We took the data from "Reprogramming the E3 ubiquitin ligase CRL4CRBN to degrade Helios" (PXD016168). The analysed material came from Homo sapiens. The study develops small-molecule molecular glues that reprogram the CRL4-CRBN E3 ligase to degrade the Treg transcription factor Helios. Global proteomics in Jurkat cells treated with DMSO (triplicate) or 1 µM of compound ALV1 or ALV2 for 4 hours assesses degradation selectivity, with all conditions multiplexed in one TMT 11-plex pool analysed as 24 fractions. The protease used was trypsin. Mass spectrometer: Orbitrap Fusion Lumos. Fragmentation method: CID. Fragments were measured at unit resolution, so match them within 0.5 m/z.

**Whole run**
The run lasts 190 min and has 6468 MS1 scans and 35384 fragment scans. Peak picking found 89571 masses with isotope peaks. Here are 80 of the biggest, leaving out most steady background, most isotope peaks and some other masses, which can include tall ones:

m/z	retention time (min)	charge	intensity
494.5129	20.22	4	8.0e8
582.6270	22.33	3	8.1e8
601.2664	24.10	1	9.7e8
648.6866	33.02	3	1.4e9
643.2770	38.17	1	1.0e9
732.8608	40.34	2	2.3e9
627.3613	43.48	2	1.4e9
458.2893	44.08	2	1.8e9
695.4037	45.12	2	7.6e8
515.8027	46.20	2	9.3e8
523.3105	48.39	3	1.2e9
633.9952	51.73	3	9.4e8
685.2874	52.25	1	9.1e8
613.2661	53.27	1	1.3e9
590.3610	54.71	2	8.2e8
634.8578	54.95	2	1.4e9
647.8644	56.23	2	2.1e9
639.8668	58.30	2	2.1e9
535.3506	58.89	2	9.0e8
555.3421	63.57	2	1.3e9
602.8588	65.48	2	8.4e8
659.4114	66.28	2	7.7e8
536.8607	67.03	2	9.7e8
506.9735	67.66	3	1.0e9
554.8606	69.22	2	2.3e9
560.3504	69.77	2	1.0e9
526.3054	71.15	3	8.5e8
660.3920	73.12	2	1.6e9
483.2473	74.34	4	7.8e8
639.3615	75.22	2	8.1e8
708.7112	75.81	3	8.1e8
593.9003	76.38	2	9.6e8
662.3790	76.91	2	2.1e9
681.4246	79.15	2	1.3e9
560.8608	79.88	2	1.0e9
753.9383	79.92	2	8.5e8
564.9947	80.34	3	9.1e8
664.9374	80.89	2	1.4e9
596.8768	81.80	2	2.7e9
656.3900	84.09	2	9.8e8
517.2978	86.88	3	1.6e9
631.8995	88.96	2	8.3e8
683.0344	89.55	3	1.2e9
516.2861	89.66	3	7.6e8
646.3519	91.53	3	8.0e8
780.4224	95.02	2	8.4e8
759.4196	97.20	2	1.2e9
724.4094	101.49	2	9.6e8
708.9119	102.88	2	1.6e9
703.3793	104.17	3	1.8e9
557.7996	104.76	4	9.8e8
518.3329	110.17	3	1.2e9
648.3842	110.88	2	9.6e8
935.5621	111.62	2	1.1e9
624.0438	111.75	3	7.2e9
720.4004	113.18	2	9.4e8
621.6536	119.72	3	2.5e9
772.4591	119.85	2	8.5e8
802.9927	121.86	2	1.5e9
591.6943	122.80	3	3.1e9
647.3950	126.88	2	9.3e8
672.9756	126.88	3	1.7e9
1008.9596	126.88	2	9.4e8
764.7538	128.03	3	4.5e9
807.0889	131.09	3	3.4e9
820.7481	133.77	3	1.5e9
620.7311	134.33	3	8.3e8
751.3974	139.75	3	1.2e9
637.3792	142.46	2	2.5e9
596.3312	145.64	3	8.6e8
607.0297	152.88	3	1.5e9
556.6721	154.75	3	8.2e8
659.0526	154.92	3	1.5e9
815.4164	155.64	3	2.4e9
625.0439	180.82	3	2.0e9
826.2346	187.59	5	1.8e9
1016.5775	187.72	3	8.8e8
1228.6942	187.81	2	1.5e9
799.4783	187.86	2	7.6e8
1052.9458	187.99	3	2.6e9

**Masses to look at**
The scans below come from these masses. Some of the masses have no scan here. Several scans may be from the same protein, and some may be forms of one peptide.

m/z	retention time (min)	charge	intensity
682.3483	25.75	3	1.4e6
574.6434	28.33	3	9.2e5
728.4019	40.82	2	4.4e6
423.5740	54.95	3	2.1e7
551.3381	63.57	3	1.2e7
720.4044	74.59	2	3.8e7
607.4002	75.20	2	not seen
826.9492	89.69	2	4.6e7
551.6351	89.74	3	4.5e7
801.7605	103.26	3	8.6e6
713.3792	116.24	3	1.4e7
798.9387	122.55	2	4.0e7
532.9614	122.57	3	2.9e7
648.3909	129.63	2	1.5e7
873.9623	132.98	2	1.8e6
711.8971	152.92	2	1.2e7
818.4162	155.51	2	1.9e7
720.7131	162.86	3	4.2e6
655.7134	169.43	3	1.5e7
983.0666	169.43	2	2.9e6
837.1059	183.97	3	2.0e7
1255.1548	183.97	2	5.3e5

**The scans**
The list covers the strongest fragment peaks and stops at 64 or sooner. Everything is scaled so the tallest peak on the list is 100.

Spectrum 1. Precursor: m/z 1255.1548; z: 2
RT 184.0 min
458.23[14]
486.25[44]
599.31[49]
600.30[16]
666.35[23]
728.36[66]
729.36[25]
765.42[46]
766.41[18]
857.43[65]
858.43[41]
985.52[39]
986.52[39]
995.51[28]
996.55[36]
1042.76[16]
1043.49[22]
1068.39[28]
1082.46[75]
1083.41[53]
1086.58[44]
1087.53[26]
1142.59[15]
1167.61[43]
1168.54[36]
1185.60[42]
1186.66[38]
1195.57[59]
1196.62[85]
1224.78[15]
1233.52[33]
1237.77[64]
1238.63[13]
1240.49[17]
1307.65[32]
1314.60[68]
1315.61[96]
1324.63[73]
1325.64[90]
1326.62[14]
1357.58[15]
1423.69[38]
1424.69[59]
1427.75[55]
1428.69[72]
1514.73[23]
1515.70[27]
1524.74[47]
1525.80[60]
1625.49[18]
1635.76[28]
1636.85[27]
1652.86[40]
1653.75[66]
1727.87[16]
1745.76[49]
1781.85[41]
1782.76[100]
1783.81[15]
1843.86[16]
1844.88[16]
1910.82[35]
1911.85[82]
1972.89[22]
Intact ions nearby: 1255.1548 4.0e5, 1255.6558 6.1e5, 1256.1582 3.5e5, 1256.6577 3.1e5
Assignments: 458.23 a2+, 486.25 b2+, 599.31 b3+, 600.30 b3+ isotope, 666.35 y5+, 728.36 b4+, 729.36 b4+ isotope, 765.42 y6+, 766.41 y6+ isotope, 857.43 b5+, 858.43 b5+ isotope, 985.52 b6+, 995.51 y8+, 1068.39 b7-H2O+, 1082.46 y9+, 1083.41 y9+ isotope, 1086.58 b7+, 1087.53 b7+ isotope, 1167.61 b8-H2O+, 1168.54 b8-H2O+ isotope, 1185.60 b8+, 1186.66 b8+ isotope, 1195.57 y10+, 1314.60 b9+, 1324.63 y11+, 1423.69 y12+, 1427.75 b10+, 1514.73 b11+, 1515.70 b11+ isotope, 1524.74 y13+, 1635.76 y14-NH3+, 1636.85 y14-NH3+ isotope, 1652.86 y14+, 1727.87 b13-NH3+, 1781.85 y15+, 1843.86 b14+, 1844.88 b14+ isotope, 1910.82 y16+
Proposed peptide: [TMT6plex]-QQLEEQTVELSTEVQSLYR - 0.99
Source protein: DNA repair protein RAD50 (RAD50, Q92878)

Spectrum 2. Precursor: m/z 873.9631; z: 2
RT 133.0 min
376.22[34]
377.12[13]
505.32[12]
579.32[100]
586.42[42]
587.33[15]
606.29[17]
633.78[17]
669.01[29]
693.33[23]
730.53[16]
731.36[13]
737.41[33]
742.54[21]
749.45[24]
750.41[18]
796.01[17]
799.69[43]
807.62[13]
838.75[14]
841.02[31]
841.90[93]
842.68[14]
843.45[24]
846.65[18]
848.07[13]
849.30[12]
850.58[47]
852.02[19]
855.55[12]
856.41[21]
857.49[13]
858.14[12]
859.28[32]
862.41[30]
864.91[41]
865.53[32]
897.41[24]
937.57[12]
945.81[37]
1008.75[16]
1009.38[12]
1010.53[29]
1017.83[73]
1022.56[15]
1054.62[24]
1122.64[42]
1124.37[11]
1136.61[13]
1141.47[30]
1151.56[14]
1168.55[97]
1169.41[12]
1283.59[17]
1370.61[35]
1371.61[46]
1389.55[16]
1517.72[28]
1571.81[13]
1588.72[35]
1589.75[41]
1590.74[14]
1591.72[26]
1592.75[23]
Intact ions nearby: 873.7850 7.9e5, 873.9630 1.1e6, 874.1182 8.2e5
Assignments: 376.22 y1+, 505.32 y2+, 579.32 b3+, 606.29 y3+, 693.33 b4+, 737.41 y4+, 850.58 y5+, 864.91 parent-H2O++, 897.41 b6+, 1010.53 b7+, 1054.62 y7+, 1141.47 b8+, 1151.56 y8-NH3+, 1168.55 y8+, 1169.41 y8+ isotope, 1283.59 y9+, 1370.61 y10+, 1371.61 b10+
Proposed peptide: [TMT6plex]-FSDNGFLMTEK[TMT6plex] - 0.99
Source protein: Beta-mannosidase (MANBA, O00462)

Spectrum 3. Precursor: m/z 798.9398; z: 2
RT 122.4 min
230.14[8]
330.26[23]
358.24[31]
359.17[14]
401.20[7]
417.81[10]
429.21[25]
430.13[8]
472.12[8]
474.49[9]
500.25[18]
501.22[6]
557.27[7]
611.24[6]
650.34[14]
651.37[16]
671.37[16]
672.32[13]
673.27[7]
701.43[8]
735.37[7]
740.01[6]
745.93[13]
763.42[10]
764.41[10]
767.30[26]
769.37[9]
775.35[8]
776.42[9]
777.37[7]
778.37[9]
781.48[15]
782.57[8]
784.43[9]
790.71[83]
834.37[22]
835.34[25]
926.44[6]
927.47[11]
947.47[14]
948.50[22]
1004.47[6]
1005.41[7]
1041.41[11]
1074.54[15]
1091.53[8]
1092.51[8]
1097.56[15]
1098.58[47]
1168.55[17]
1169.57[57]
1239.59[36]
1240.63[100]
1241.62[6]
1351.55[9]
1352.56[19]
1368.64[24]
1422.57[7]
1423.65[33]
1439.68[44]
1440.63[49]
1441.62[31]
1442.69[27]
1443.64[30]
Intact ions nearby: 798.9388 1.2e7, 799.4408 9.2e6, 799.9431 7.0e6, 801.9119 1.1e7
Assignments: 330.26 a1+, 358.24 b1+, 359.17 y3+, 401.20 a2+, 429.21 b2+, 430.13 b2+ isotope, 472.12 a3+, 500.25 b3+, 501.22 b3+ isotope, 557.27 b4+, 611.24 y12-H2O++, 650.34 y6+, 671.37 b5+, 763.42 y7+, 790.71 parent-NH3++, 834.37 b6+, 926.44 y8+, 947.47 b7+, 1004.47 b8+, 1074.54 b9-NH3+, 1091.53 b9+, 1097.56 y10+, 1168.55 y11+, 1239.59 y12+, 1351.55 b11+, 1422.57 b12+
Proposed peptide: [TMT6plex]-QAAGNYIGSFLAR - 0.99
Source protein: RNA polymerase I-specific transcription initiation factor RRN3 (RRN3, Q9NYV6) (or a close relative)

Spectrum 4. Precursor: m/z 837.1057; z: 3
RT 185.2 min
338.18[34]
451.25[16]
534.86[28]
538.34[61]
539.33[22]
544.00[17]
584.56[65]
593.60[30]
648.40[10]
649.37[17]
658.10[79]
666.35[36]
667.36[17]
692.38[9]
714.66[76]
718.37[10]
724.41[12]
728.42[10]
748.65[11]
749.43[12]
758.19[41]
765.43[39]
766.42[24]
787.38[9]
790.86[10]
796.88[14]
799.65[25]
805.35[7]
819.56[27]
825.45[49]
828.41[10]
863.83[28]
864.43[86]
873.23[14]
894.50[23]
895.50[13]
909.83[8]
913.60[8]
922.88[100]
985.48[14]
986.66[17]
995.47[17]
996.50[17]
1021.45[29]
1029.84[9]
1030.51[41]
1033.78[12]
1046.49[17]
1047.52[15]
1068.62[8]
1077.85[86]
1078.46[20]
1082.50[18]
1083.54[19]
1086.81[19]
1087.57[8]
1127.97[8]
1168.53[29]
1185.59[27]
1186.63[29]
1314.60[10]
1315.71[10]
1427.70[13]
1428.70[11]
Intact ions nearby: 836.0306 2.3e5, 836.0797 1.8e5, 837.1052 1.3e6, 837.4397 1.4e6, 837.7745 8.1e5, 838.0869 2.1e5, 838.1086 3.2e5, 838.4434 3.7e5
The same neutral mass as scan 1, in a different charge state. Shared peaks include scan 1's b6+, b8+, b9+, b10+, y5+, y6+, y8+ and y9+.
Assignments: 338.18 y2+, 451.25 y3+, 538.34 y4+, 539.33 y4+ isotope, 658.10 b9++, 666.35 y5+, 667.36 y5+ isotope, 714.66 b10++, 728.42 b4+, 758.19 b11++, 765.43 y6+, 766.42 y6+ isotope, 799.65 b12-H2O++, 873.23 b13++, 894.50 y7+, 895.50 y7+ isotope, 913.60 b14-H2O++, 922.88 b14++, 985.48 b6+, 986.66 b15++, 995.47 y8+, 1030.51 b16++, 1077.85 b17-H2O++, 1082.50 y9+, 1086.81 b17++, 1168.53 b8-NH3+ or b18++, 1185.59 b8+, 1314.60 b9+, 1315.71 b9+ isotope, 1427.70 b10+, 1428.70 b10+ isotope
Proposed peptide: [TMT6plex]-QQLEEQTVELSTEVQSLYR - 0.99
Source protein: DNA repair protein RAD50 (RAD50, Q92878)

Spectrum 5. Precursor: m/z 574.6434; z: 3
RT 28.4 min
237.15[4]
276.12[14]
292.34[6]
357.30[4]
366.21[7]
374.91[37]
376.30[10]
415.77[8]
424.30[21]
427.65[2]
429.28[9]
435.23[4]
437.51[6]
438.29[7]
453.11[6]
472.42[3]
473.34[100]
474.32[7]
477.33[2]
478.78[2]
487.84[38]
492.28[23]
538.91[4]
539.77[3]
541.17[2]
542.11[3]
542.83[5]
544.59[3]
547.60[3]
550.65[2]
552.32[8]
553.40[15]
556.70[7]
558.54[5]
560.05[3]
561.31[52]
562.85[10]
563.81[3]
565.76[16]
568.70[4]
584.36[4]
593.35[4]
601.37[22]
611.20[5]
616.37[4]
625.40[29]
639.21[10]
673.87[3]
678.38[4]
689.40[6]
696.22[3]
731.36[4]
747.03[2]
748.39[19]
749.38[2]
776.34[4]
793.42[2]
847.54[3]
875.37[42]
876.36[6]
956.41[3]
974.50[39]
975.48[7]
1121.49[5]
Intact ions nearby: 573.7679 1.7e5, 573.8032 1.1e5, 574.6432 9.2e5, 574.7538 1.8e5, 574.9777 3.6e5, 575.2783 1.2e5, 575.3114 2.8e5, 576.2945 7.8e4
Assignments: 374.91 y4++, 376.30 y1+, 424.30 y5++, 429.28 b6-H2O++, 438.29 b6++, 473.34 y2+, 474.32 y2+ isotope, 487.84 b7++, 561.31 b8++, 565.76 y8-H2O++, 584.36 y3-NH3+, 601.37 y3+, 625.40 y9++ or b9++, 689.40 b4+, 731.36 y4-NH3+, 748.39 y4+, 749.38 y4+ isotope, 776.34 b5+, 847.54 y5+, 875.37 b6+, 876.36 b6+ isotope, 974.50 b7+, 975.48 b7+ isotope, 1121.49 b8+
Proposed peptide: [TMT6plex]-ENTDSVVM[Oxidation]QPK[TMT6plex] - 0.99
Source protein: CCAAT/enhancer-binding protein zeta (CEBPZ, Q03701)

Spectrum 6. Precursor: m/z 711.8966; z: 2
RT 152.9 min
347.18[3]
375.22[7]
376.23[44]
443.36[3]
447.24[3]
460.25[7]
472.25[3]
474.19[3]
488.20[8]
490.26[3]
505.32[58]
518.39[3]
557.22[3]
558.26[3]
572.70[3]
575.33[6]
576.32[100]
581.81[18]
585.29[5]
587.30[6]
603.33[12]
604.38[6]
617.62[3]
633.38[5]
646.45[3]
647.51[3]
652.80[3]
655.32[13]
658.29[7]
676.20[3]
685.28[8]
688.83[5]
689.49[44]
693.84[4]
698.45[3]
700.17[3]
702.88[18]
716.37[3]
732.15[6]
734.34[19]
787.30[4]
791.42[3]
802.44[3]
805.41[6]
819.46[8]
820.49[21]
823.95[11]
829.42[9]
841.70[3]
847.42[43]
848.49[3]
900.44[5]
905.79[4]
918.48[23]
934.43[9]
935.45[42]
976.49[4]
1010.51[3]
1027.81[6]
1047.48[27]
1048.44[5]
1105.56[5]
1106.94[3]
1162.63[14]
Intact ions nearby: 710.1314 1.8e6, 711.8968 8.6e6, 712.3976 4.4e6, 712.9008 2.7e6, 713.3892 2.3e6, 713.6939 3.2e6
Assignments: 347.18 a4+, 375.22 b4+, 376.23 y1+, 488.20 b5+, 505.32 y2+, 558.26 y3-H2O+, 575.33 a6+, 576.32 y3+, 581.81 y9++, 585.29 b6-H2O+, 603.33 b6+, 604.38 b6+ isotope, 655.32 y10++, 689.49 y4+, 702.88 parent-H2O++, 716.37 b7-H2O+, 734.34 b7+, 802.44 y5-H2O+, 819.46 a8+, 820.49 y5+, 829.42 b8-H2O+, 847.42 b8+, 848.49 b8+ isotope, 900.44 b9-H2O+, 918.48 b9+, 935.45 y6+, 1047.48 b10+, 1048.44 b10+ isotope, 1105.56 y8+, 1162.63 y9+
Proposed peptide: IFGGLDMLAEK[TMT6plex] - 0.99
Source protein: Acidic leucine-rich nuclear phosphoprotein 32 family member B (ANP32B, Q92688)

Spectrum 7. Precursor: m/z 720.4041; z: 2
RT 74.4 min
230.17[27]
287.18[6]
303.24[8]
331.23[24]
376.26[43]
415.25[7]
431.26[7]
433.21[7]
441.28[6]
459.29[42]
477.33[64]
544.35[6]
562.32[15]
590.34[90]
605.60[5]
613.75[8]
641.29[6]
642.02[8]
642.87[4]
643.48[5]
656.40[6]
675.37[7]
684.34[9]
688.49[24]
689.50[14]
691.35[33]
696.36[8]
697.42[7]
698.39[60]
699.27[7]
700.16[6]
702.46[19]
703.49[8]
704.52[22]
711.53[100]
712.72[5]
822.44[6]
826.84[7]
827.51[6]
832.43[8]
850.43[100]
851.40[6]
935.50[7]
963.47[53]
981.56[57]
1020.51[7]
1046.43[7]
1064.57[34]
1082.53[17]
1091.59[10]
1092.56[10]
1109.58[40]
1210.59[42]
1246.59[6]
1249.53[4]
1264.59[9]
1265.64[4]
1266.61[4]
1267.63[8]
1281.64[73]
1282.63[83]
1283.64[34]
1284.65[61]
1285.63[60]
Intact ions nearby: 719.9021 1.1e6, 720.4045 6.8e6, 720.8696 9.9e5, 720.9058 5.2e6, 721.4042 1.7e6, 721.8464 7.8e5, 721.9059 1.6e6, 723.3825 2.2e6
Assignments: 303.24 a1+, 331.23 b1+, 376.26 y1+, 431.26 a2+, 441.28 b2-H2O+, 459.29 b2+, 477.33 y2+, 562.32 a3+, 590.34 b3+ or y3+, 702.46 b4-NH3+, 704.52 y4-NH3+, 711.53 parent-H2O++, 822.44 a5+, 832.43 b5-H2O+, 850.43 y5+ or b5+, 935.50 a6+, 963.47 b6+, 981.56 y6+, 1064.57 b7+, 1091.59 y7-H2O+, 1092.56 y7-NH3+, 1109.58 y7+
Proposed peptide: [TMT6plex]-TQMEMLTK[TMT6plex] - 0.99
Source protein: DNA repair protein RAD50 (RAD50, Q92878)

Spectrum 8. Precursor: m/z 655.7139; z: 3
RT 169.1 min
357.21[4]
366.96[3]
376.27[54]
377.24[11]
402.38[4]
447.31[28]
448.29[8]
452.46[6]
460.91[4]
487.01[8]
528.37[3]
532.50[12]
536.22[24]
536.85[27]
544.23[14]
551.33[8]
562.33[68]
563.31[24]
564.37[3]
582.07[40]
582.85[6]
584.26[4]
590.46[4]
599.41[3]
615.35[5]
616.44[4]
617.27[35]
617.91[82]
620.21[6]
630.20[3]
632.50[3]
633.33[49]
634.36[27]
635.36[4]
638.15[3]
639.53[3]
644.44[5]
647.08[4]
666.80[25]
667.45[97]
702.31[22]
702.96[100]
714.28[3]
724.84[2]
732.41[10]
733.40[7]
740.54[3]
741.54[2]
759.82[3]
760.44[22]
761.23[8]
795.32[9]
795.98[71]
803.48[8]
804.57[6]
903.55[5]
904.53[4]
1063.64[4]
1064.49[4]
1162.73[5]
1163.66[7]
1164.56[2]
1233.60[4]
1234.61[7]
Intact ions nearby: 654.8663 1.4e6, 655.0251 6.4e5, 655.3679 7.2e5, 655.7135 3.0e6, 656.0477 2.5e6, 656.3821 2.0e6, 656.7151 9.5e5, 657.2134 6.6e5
Assignments: 376.27 y1+, 377.24 y1+ isotope, 402.38 y6++, 447.31 y2+, 448.29 y2+ isotope, 532.50 b7++, 544.23 y3-H2O+, 551.33 b3-H2O+, 562.33 y3+, 563.31 y3+ isotope, 582.07 b8++, 615.35 y4-H2O+, 617.27 b9++, 633.33 y4+, 634.36 y4+ isotope, 666.80 b10++, 702.31 b11++, 732.41 y5+, 740.54 b5+, 795.32 b13++, 803.48 y6+, 903.55 b6+, 1063.64 b7+, 1162.73 b8+, 1233.60 b9+
Proposed peptide: [TMT6plex]-ILLGNYC[Carbamidomethyl]VAVADAK[TMT6plex] - 0.99
Source protein: Protein SGT1 homolog (SUGT1, Q9Y2Z0)

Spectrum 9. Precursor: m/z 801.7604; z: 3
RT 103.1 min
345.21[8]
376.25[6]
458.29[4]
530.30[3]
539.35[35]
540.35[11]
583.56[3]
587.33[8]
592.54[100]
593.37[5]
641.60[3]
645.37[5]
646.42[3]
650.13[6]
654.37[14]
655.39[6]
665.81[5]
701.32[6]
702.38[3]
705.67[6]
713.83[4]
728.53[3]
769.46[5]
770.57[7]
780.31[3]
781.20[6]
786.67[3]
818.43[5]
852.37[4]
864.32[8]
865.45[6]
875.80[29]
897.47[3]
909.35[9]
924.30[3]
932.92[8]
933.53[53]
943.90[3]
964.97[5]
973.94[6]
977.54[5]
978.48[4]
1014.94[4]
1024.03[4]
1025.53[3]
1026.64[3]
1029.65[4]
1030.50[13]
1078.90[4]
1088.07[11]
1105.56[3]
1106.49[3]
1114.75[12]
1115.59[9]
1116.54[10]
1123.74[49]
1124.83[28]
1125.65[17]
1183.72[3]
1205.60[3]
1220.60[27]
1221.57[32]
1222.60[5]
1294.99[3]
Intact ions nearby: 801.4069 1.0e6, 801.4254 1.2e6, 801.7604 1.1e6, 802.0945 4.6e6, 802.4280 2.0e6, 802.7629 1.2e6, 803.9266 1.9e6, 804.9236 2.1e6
Assignments: 345.21 b1+, 376.25 y1+, 458.29 b2+, 539.35 y2+, 540.35 y2+ isotope, 587.33 b3+, 592.54 y6++, 654.37 y3+, 655.39 y3+ isotope, 701.32 b4+, 702.38 b4+ isotope, 713.83 y8++, 769.46 y4+, 770.57 y9++, 864.32 b5+, 865.45 b5+ isotope, 875.80 b11++, 909.35 y11++, 932.92 b12++, 977.54 b6+, 1030.50 y13++, 1105.56 b7+, 1106.49 b7+ isotope, 1183.72 y6+, 1220.60 b8+
Proposed peptide: [TMT6plex]-DIENYIQDGK[TMT6plex]DDYK[TMT6plex] - 0.99
Source protein: DNA repair protein RAD50 (RAD50, Q92878)

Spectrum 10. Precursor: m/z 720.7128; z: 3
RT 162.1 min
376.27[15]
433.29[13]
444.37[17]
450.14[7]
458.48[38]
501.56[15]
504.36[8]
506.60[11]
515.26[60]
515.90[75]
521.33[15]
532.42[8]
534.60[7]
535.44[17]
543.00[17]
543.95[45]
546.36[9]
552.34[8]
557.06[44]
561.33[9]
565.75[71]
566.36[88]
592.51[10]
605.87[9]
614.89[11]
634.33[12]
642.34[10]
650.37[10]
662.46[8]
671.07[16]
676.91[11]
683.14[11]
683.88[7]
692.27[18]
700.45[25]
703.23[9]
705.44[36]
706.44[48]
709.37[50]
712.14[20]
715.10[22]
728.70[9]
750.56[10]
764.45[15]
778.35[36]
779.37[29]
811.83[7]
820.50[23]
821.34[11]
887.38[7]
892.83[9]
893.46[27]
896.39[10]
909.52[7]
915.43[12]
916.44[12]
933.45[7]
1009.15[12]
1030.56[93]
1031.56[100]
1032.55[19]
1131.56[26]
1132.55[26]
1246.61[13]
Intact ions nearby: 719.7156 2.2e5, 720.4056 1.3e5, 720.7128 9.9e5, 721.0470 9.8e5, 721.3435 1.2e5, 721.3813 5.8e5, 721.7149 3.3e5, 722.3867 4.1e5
Assignments: 450.14 y3+, 458.48 b5++, 515.26 b6++, 515.90 y9++, 521.33 y4+, 565.75 b7++, 566.36 y10++, 634.33 y5+, 650.37 b3+, 671.07 b9++, 705.44 y6+, 728.70 b10++, 778.35 b4+, 820.50 y7+ or b12++, 887.38 a5+, 909.52 y15++, 915.43 b5+, 933.45 y8+, 1030.56 y9+, 1131.56 y10+
Proposed peptide: [TMT6plex]-LC[Carbamidomethyl]FQHNTPLDAIAQFR - 0.99
Source protein: Trafficking protein particle complex subunit 11 (TRAPPC11, Q7Z392)

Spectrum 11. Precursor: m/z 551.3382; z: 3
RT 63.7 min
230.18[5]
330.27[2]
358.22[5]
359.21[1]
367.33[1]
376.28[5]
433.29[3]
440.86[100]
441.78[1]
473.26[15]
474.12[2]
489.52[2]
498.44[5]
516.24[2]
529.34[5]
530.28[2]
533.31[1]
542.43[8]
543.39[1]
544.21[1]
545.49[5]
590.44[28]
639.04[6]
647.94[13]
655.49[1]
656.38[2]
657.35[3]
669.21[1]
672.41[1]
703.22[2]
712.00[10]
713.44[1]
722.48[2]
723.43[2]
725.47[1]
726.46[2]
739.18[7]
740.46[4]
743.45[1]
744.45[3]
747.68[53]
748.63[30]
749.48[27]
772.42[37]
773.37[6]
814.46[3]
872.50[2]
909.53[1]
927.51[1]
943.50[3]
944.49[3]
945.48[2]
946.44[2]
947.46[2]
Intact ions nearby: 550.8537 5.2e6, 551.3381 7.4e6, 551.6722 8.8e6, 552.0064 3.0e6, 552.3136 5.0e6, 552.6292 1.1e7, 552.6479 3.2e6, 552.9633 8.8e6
Assignments: 358.22 b1+, 359.21 b1+ isotope, 376.28 y1+, 440.86 y3++, 473.26 b2+, 474.12 b2+ isotope, 498.44 y4++, 590.44 y6++, 647.94 y7++, 657.35 b4+, 772.42 b5+, 773.37 b5+ isotope
Proposed peptide: [TMT6plex]-QDALDFK[TMT6plex]K[TMT6plex] - 0.99
Source protein: Cyclin-dependent kinase 12 (CDK12, Q9NYV4)

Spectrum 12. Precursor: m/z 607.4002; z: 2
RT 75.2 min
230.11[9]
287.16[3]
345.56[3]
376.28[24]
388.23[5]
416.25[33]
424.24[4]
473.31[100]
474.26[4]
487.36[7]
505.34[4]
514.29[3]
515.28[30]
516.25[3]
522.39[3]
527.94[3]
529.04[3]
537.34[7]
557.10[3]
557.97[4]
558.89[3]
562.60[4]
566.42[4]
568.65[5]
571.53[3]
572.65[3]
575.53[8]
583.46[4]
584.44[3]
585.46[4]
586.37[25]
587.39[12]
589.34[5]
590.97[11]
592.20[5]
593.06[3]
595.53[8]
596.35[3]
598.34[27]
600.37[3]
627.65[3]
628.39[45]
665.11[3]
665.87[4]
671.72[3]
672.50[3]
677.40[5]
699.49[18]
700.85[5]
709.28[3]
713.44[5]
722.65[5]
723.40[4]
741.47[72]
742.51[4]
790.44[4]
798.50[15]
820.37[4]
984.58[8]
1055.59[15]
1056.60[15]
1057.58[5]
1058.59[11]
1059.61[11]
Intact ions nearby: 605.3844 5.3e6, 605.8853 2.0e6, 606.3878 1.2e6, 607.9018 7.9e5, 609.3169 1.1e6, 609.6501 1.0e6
Assignments: 287.16 b1+, 376.28 y1+, 388.23 a2+, 416.25 b2+, 473.31 y2+, 474.26 y2+ isotope, 487.36 a3+, 515.28 b3+, 516.25 b3+ isotope, 586.37 y3+, 587.39 y3+ isotope, 598.34 parent-H2O++, 600.37 a4+, 628.39 b4+, 699.49 y4+, 713.44 a5+, 723.40 b5-H2O+, 741.47 b5+, 742.51 b5+ isotope, 798.50 y5+
Proposed peptide: [TMT6plex]-GEVIIPK[TMT6plex] - 0.99
Source protein: N-acetyllactosaminide beta-1,3-N-acetylglucosaminyltransferase 2 (B3GNT2, Q9NY97)

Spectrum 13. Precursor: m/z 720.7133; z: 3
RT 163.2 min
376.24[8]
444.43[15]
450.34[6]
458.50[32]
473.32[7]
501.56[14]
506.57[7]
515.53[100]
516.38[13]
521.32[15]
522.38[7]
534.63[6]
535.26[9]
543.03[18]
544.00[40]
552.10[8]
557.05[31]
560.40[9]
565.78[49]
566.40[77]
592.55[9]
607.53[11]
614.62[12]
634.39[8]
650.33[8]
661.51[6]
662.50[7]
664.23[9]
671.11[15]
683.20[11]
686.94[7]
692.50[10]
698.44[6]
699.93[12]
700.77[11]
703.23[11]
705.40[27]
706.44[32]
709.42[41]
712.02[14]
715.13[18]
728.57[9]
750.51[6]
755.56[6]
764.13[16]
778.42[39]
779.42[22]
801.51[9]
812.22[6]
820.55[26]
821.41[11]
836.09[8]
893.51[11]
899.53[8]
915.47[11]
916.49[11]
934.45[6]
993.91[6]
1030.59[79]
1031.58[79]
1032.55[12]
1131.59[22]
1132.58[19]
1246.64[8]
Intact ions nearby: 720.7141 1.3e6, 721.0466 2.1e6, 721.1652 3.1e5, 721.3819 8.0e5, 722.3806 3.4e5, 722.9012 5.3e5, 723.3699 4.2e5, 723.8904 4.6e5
Same precursor as scan 10. Shared peaks include scan 10's b10++, y3+, y4+, y5+, y6+, y9+, y10+ and y10++.
Assignments: 450.34 y3+, 458.50 b5++, 515.53 b6++ or y9++, 521.32 y4+, 522.38 y4+ isotope, 565.78 b7++, 566.40 y10++, 614.62 b8++ or y11-H2O++, 634.39 y5+, 650.33 b3+, 671.11 b9++, 705.40 y6+, 728.57 b10++, 750.51 a4+, 764.13 b11++, 778.42 b4+, 779.42 b4+ isotope, 915.47 b5+, 916.49 y8-NH3+, 1030.59 y9+, 1131.59 y10+, 1132.58 y10+ isotope
Proposed peptide: [TMT6plex]-LC[Carbamidomethyl]FQHNTPLDAIAQFR - 0.99
Source protein: Trafficking protein particle complex subunit 11 (TRAPPC11, Q7Z392)

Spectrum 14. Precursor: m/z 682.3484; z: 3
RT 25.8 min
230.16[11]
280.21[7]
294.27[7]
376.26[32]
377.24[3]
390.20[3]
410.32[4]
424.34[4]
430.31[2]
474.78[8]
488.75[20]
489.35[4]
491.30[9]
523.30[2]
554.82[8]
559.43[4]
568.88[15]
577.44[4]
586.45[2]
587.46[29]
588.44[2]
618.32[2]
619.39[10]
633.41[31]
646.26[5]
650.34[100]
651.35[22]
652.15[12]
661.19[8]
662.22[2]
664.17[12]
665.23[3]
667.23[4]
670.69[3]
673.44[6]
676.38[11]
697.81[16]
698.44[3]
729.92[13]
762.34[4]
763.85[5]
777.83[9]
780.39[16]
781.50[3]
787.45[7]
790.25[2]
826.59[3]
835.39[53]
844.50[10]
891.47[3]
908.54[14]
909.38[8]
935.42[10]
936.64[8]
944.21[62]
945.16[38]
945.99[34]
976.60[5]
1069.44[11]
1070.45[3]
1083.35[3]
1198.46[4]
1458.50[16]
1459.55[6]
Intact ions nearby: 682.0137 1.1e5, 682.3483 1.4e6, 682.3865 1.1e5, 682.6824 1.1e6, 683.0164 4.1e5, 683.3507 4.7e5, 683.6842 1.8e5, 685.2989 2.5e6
Assignments: 294.27 b1++, 376.26 y1+, 377.24 y1+ isotope, 424.34 b3++, 488.75 b4++, 491.30 y2+, 559.43 a1+, 568.88 b5++, 587.46 b1+, 588.44 b1+ isotope, 633.41 b6++, 651.35 y3+, 676.38 parent-H2O+++, 697.81 b7++, 729.92 y9++, 762.34 y4-H2O+, 777.83 b8++, 780.39 y4+, 781.50 y4+ isotope, 835.39 b9++, 891.47 y5-H2O+, 976.60 b4+, 1069.44 y6+, 1070.45 y6+ isotope, 1198.46 y7+, 1458.50 y9+, 1459.55 y9+ isotope
Proposed peptide: [TMT6plex]-K[TMT6plex]PYEC[Carbamidomethyl]EEC[Carbamidomethyl]DK[TMT6plex] - 0.99
Source protein: Zinc finger protein 28 (ZNF28, P17035) (or a close relative)

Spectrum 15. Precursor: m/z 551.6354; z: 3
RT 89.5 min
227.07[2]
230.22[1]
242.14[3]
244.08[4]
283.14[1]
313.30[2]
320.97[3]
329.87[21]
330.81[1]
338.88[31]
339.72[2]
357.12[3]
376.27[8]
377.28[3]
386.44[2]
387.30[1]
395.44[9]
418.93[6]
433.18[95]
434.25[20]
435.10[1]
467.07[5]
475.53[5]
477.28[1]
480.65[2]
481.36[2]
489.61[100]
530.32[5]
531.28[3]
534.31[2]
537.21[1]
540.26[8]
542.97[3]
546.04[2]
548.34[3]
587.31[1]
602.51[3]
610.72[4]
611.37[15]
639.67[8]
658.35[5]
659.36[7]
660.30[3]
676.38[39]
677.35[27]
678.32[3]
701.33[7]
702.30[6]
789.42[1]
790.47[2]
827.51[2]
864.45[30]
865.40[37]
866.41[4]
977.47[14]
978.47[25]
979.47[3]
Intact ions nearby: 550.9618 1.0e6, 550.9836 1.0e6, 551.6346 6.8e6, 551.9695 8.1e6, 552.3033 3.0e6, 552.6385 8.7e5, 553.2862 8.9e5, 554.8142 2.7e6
Relative to scan 9, this peptide measures about 750.38 Da lighter. The peaks in common include that scan's b3+, b4+, b5+, b6+ and y1+. Shifted by that mass, divided by the ion's charge: scan 9's y6+ to 433.18 (y2+ here), y8++ to 338.88 (y4++ here), y9++ to 395.44 (y5++ here).
Assignments: 329.87 y4-H2O++, 338.88 y4++, 376.27 y1+, 395.44 y5++, 433.18 y2+, 434.25 y2+ isotope, 489.61 b6++, 530.32 y3-H2O+, 548.34 y3+, 587.31 b3+, 610.72 b8++, 639.67 b9++, 658.35 y4-H2O+, 659.36 y4-NH3+, 660.30 y4-NH3+ isotope, 676.38 y4+, 701.33 b4+, 789.42 y5+, 864.45 b5+, 977.47 b6+
Proposed peptide: [TMT6plex]-DIENYIQDGK[TMT6plex] - 0.99
Source protein: DNA repair protein RAD50 (RAD50, Q92878)

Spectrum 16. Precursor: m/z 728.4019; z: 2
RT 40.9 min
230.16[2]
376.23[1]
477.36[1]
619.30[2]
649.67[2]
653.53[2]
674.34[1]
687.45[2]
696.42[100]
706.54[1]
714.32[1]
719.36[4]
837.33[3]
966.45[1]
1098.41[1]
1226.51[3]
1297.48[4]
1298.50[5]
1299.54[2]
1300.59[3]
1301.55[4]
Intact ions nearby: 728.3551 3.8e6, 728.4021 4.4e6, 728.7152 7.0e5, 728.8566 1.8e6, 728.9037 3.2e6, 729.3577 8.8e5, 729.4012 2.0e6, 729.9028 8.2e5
Assignments: 376.23 y1+, 477.36 y2+
Proposed peptide: [TMT6plex]-TQMEM[Oxidation]LTK[TMT6plex] - 0.85
Source protein: DNA repair protein RAD50 (RAD50, Q92878)

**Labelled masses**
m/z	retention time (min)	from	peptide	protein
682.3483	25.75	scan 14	[TMT6plex]-K[TMT6plex]PYEC[Carbamidomethyl]EEC[Carbamidomethyl]DK[TMT6plex]	ZNF28 (or a close relative)
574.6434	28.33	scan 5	[TMT6plex]-ENTDSVVM[Oxidation]QPK[TMT6plex]	CEBPZ
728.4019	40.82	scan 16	[TMT6plex]-TQMEM[Oxidation]LTK[TMT6plex]	RAD50
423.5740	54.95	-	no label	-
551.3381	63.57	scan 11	[TMT6plex]-QDALDFK[TMT6plex]K[TMT6plex]	CDK12
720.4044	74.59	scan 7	[TMT6plex]-TQMEMLTK[TMT6plex]	RAD50
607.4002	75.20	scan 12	[TMT6plex]-GEVIIPK[TMT6plex]	B3GNT2
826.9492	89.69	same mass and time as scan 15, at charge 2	[TMT6plex]-DIENYIQDGK[TMT6plex]	RAD50
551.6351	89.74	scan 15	[TMT6plex]-DIENYIQDGK[TMT6plex]	RAD50
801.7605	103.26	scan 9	[TMT6plex]-DIENYIQDGK[TMT6plex]DDYK[TMT6plex]	RAD50
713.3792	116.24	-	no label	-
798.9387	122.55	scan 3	[TMT6plex]-QAAGNYIGSFLAR	RRN3 (or a close relative)
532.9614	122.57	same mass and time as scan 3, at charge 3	[TMT6plex]-QAAGNYIGSFLAR	RRN3 (or a close relative)
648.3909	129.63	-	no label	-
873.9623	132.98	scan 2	[TMT6plex]-FSDNGFLMTEK[TMT6plex]	MANBA
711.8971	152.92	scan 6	IFGGLDMLAEK[TMT6plex]	ANP32B
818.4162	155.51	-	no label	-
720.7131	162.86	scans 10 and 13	[TMT6plex]-LC[Carbamidomethyl]FQHNTPLDAIAQFR	TRAPPC11
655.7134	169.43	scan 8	[TMT6plex]-ILLGNYC[Carbamidomethyl]VAVADAK[TMT6plex]	SUGT1
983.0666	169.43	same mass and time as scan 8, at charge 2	[TMT6plex]-ILLGNYC[Carbamidomethyl]VAVADAK[TMT6plex]	SUGT1
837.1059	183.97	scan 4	[TMT6plex]-QQLEEQTVELSTEVQSLYR	RAD50
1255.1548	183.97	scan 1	[TMT6plex]-QQLEEQTVELSTEVQSLYR	RAD50

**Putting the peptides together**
- Scans 1, 4, 7, 9, 15 and 16: 4 peptides of DNA repair protein RAD50 (RAD50, Q92878). These scans cover residues 536-543, 885-903 and 960-973 of its 1312 residues.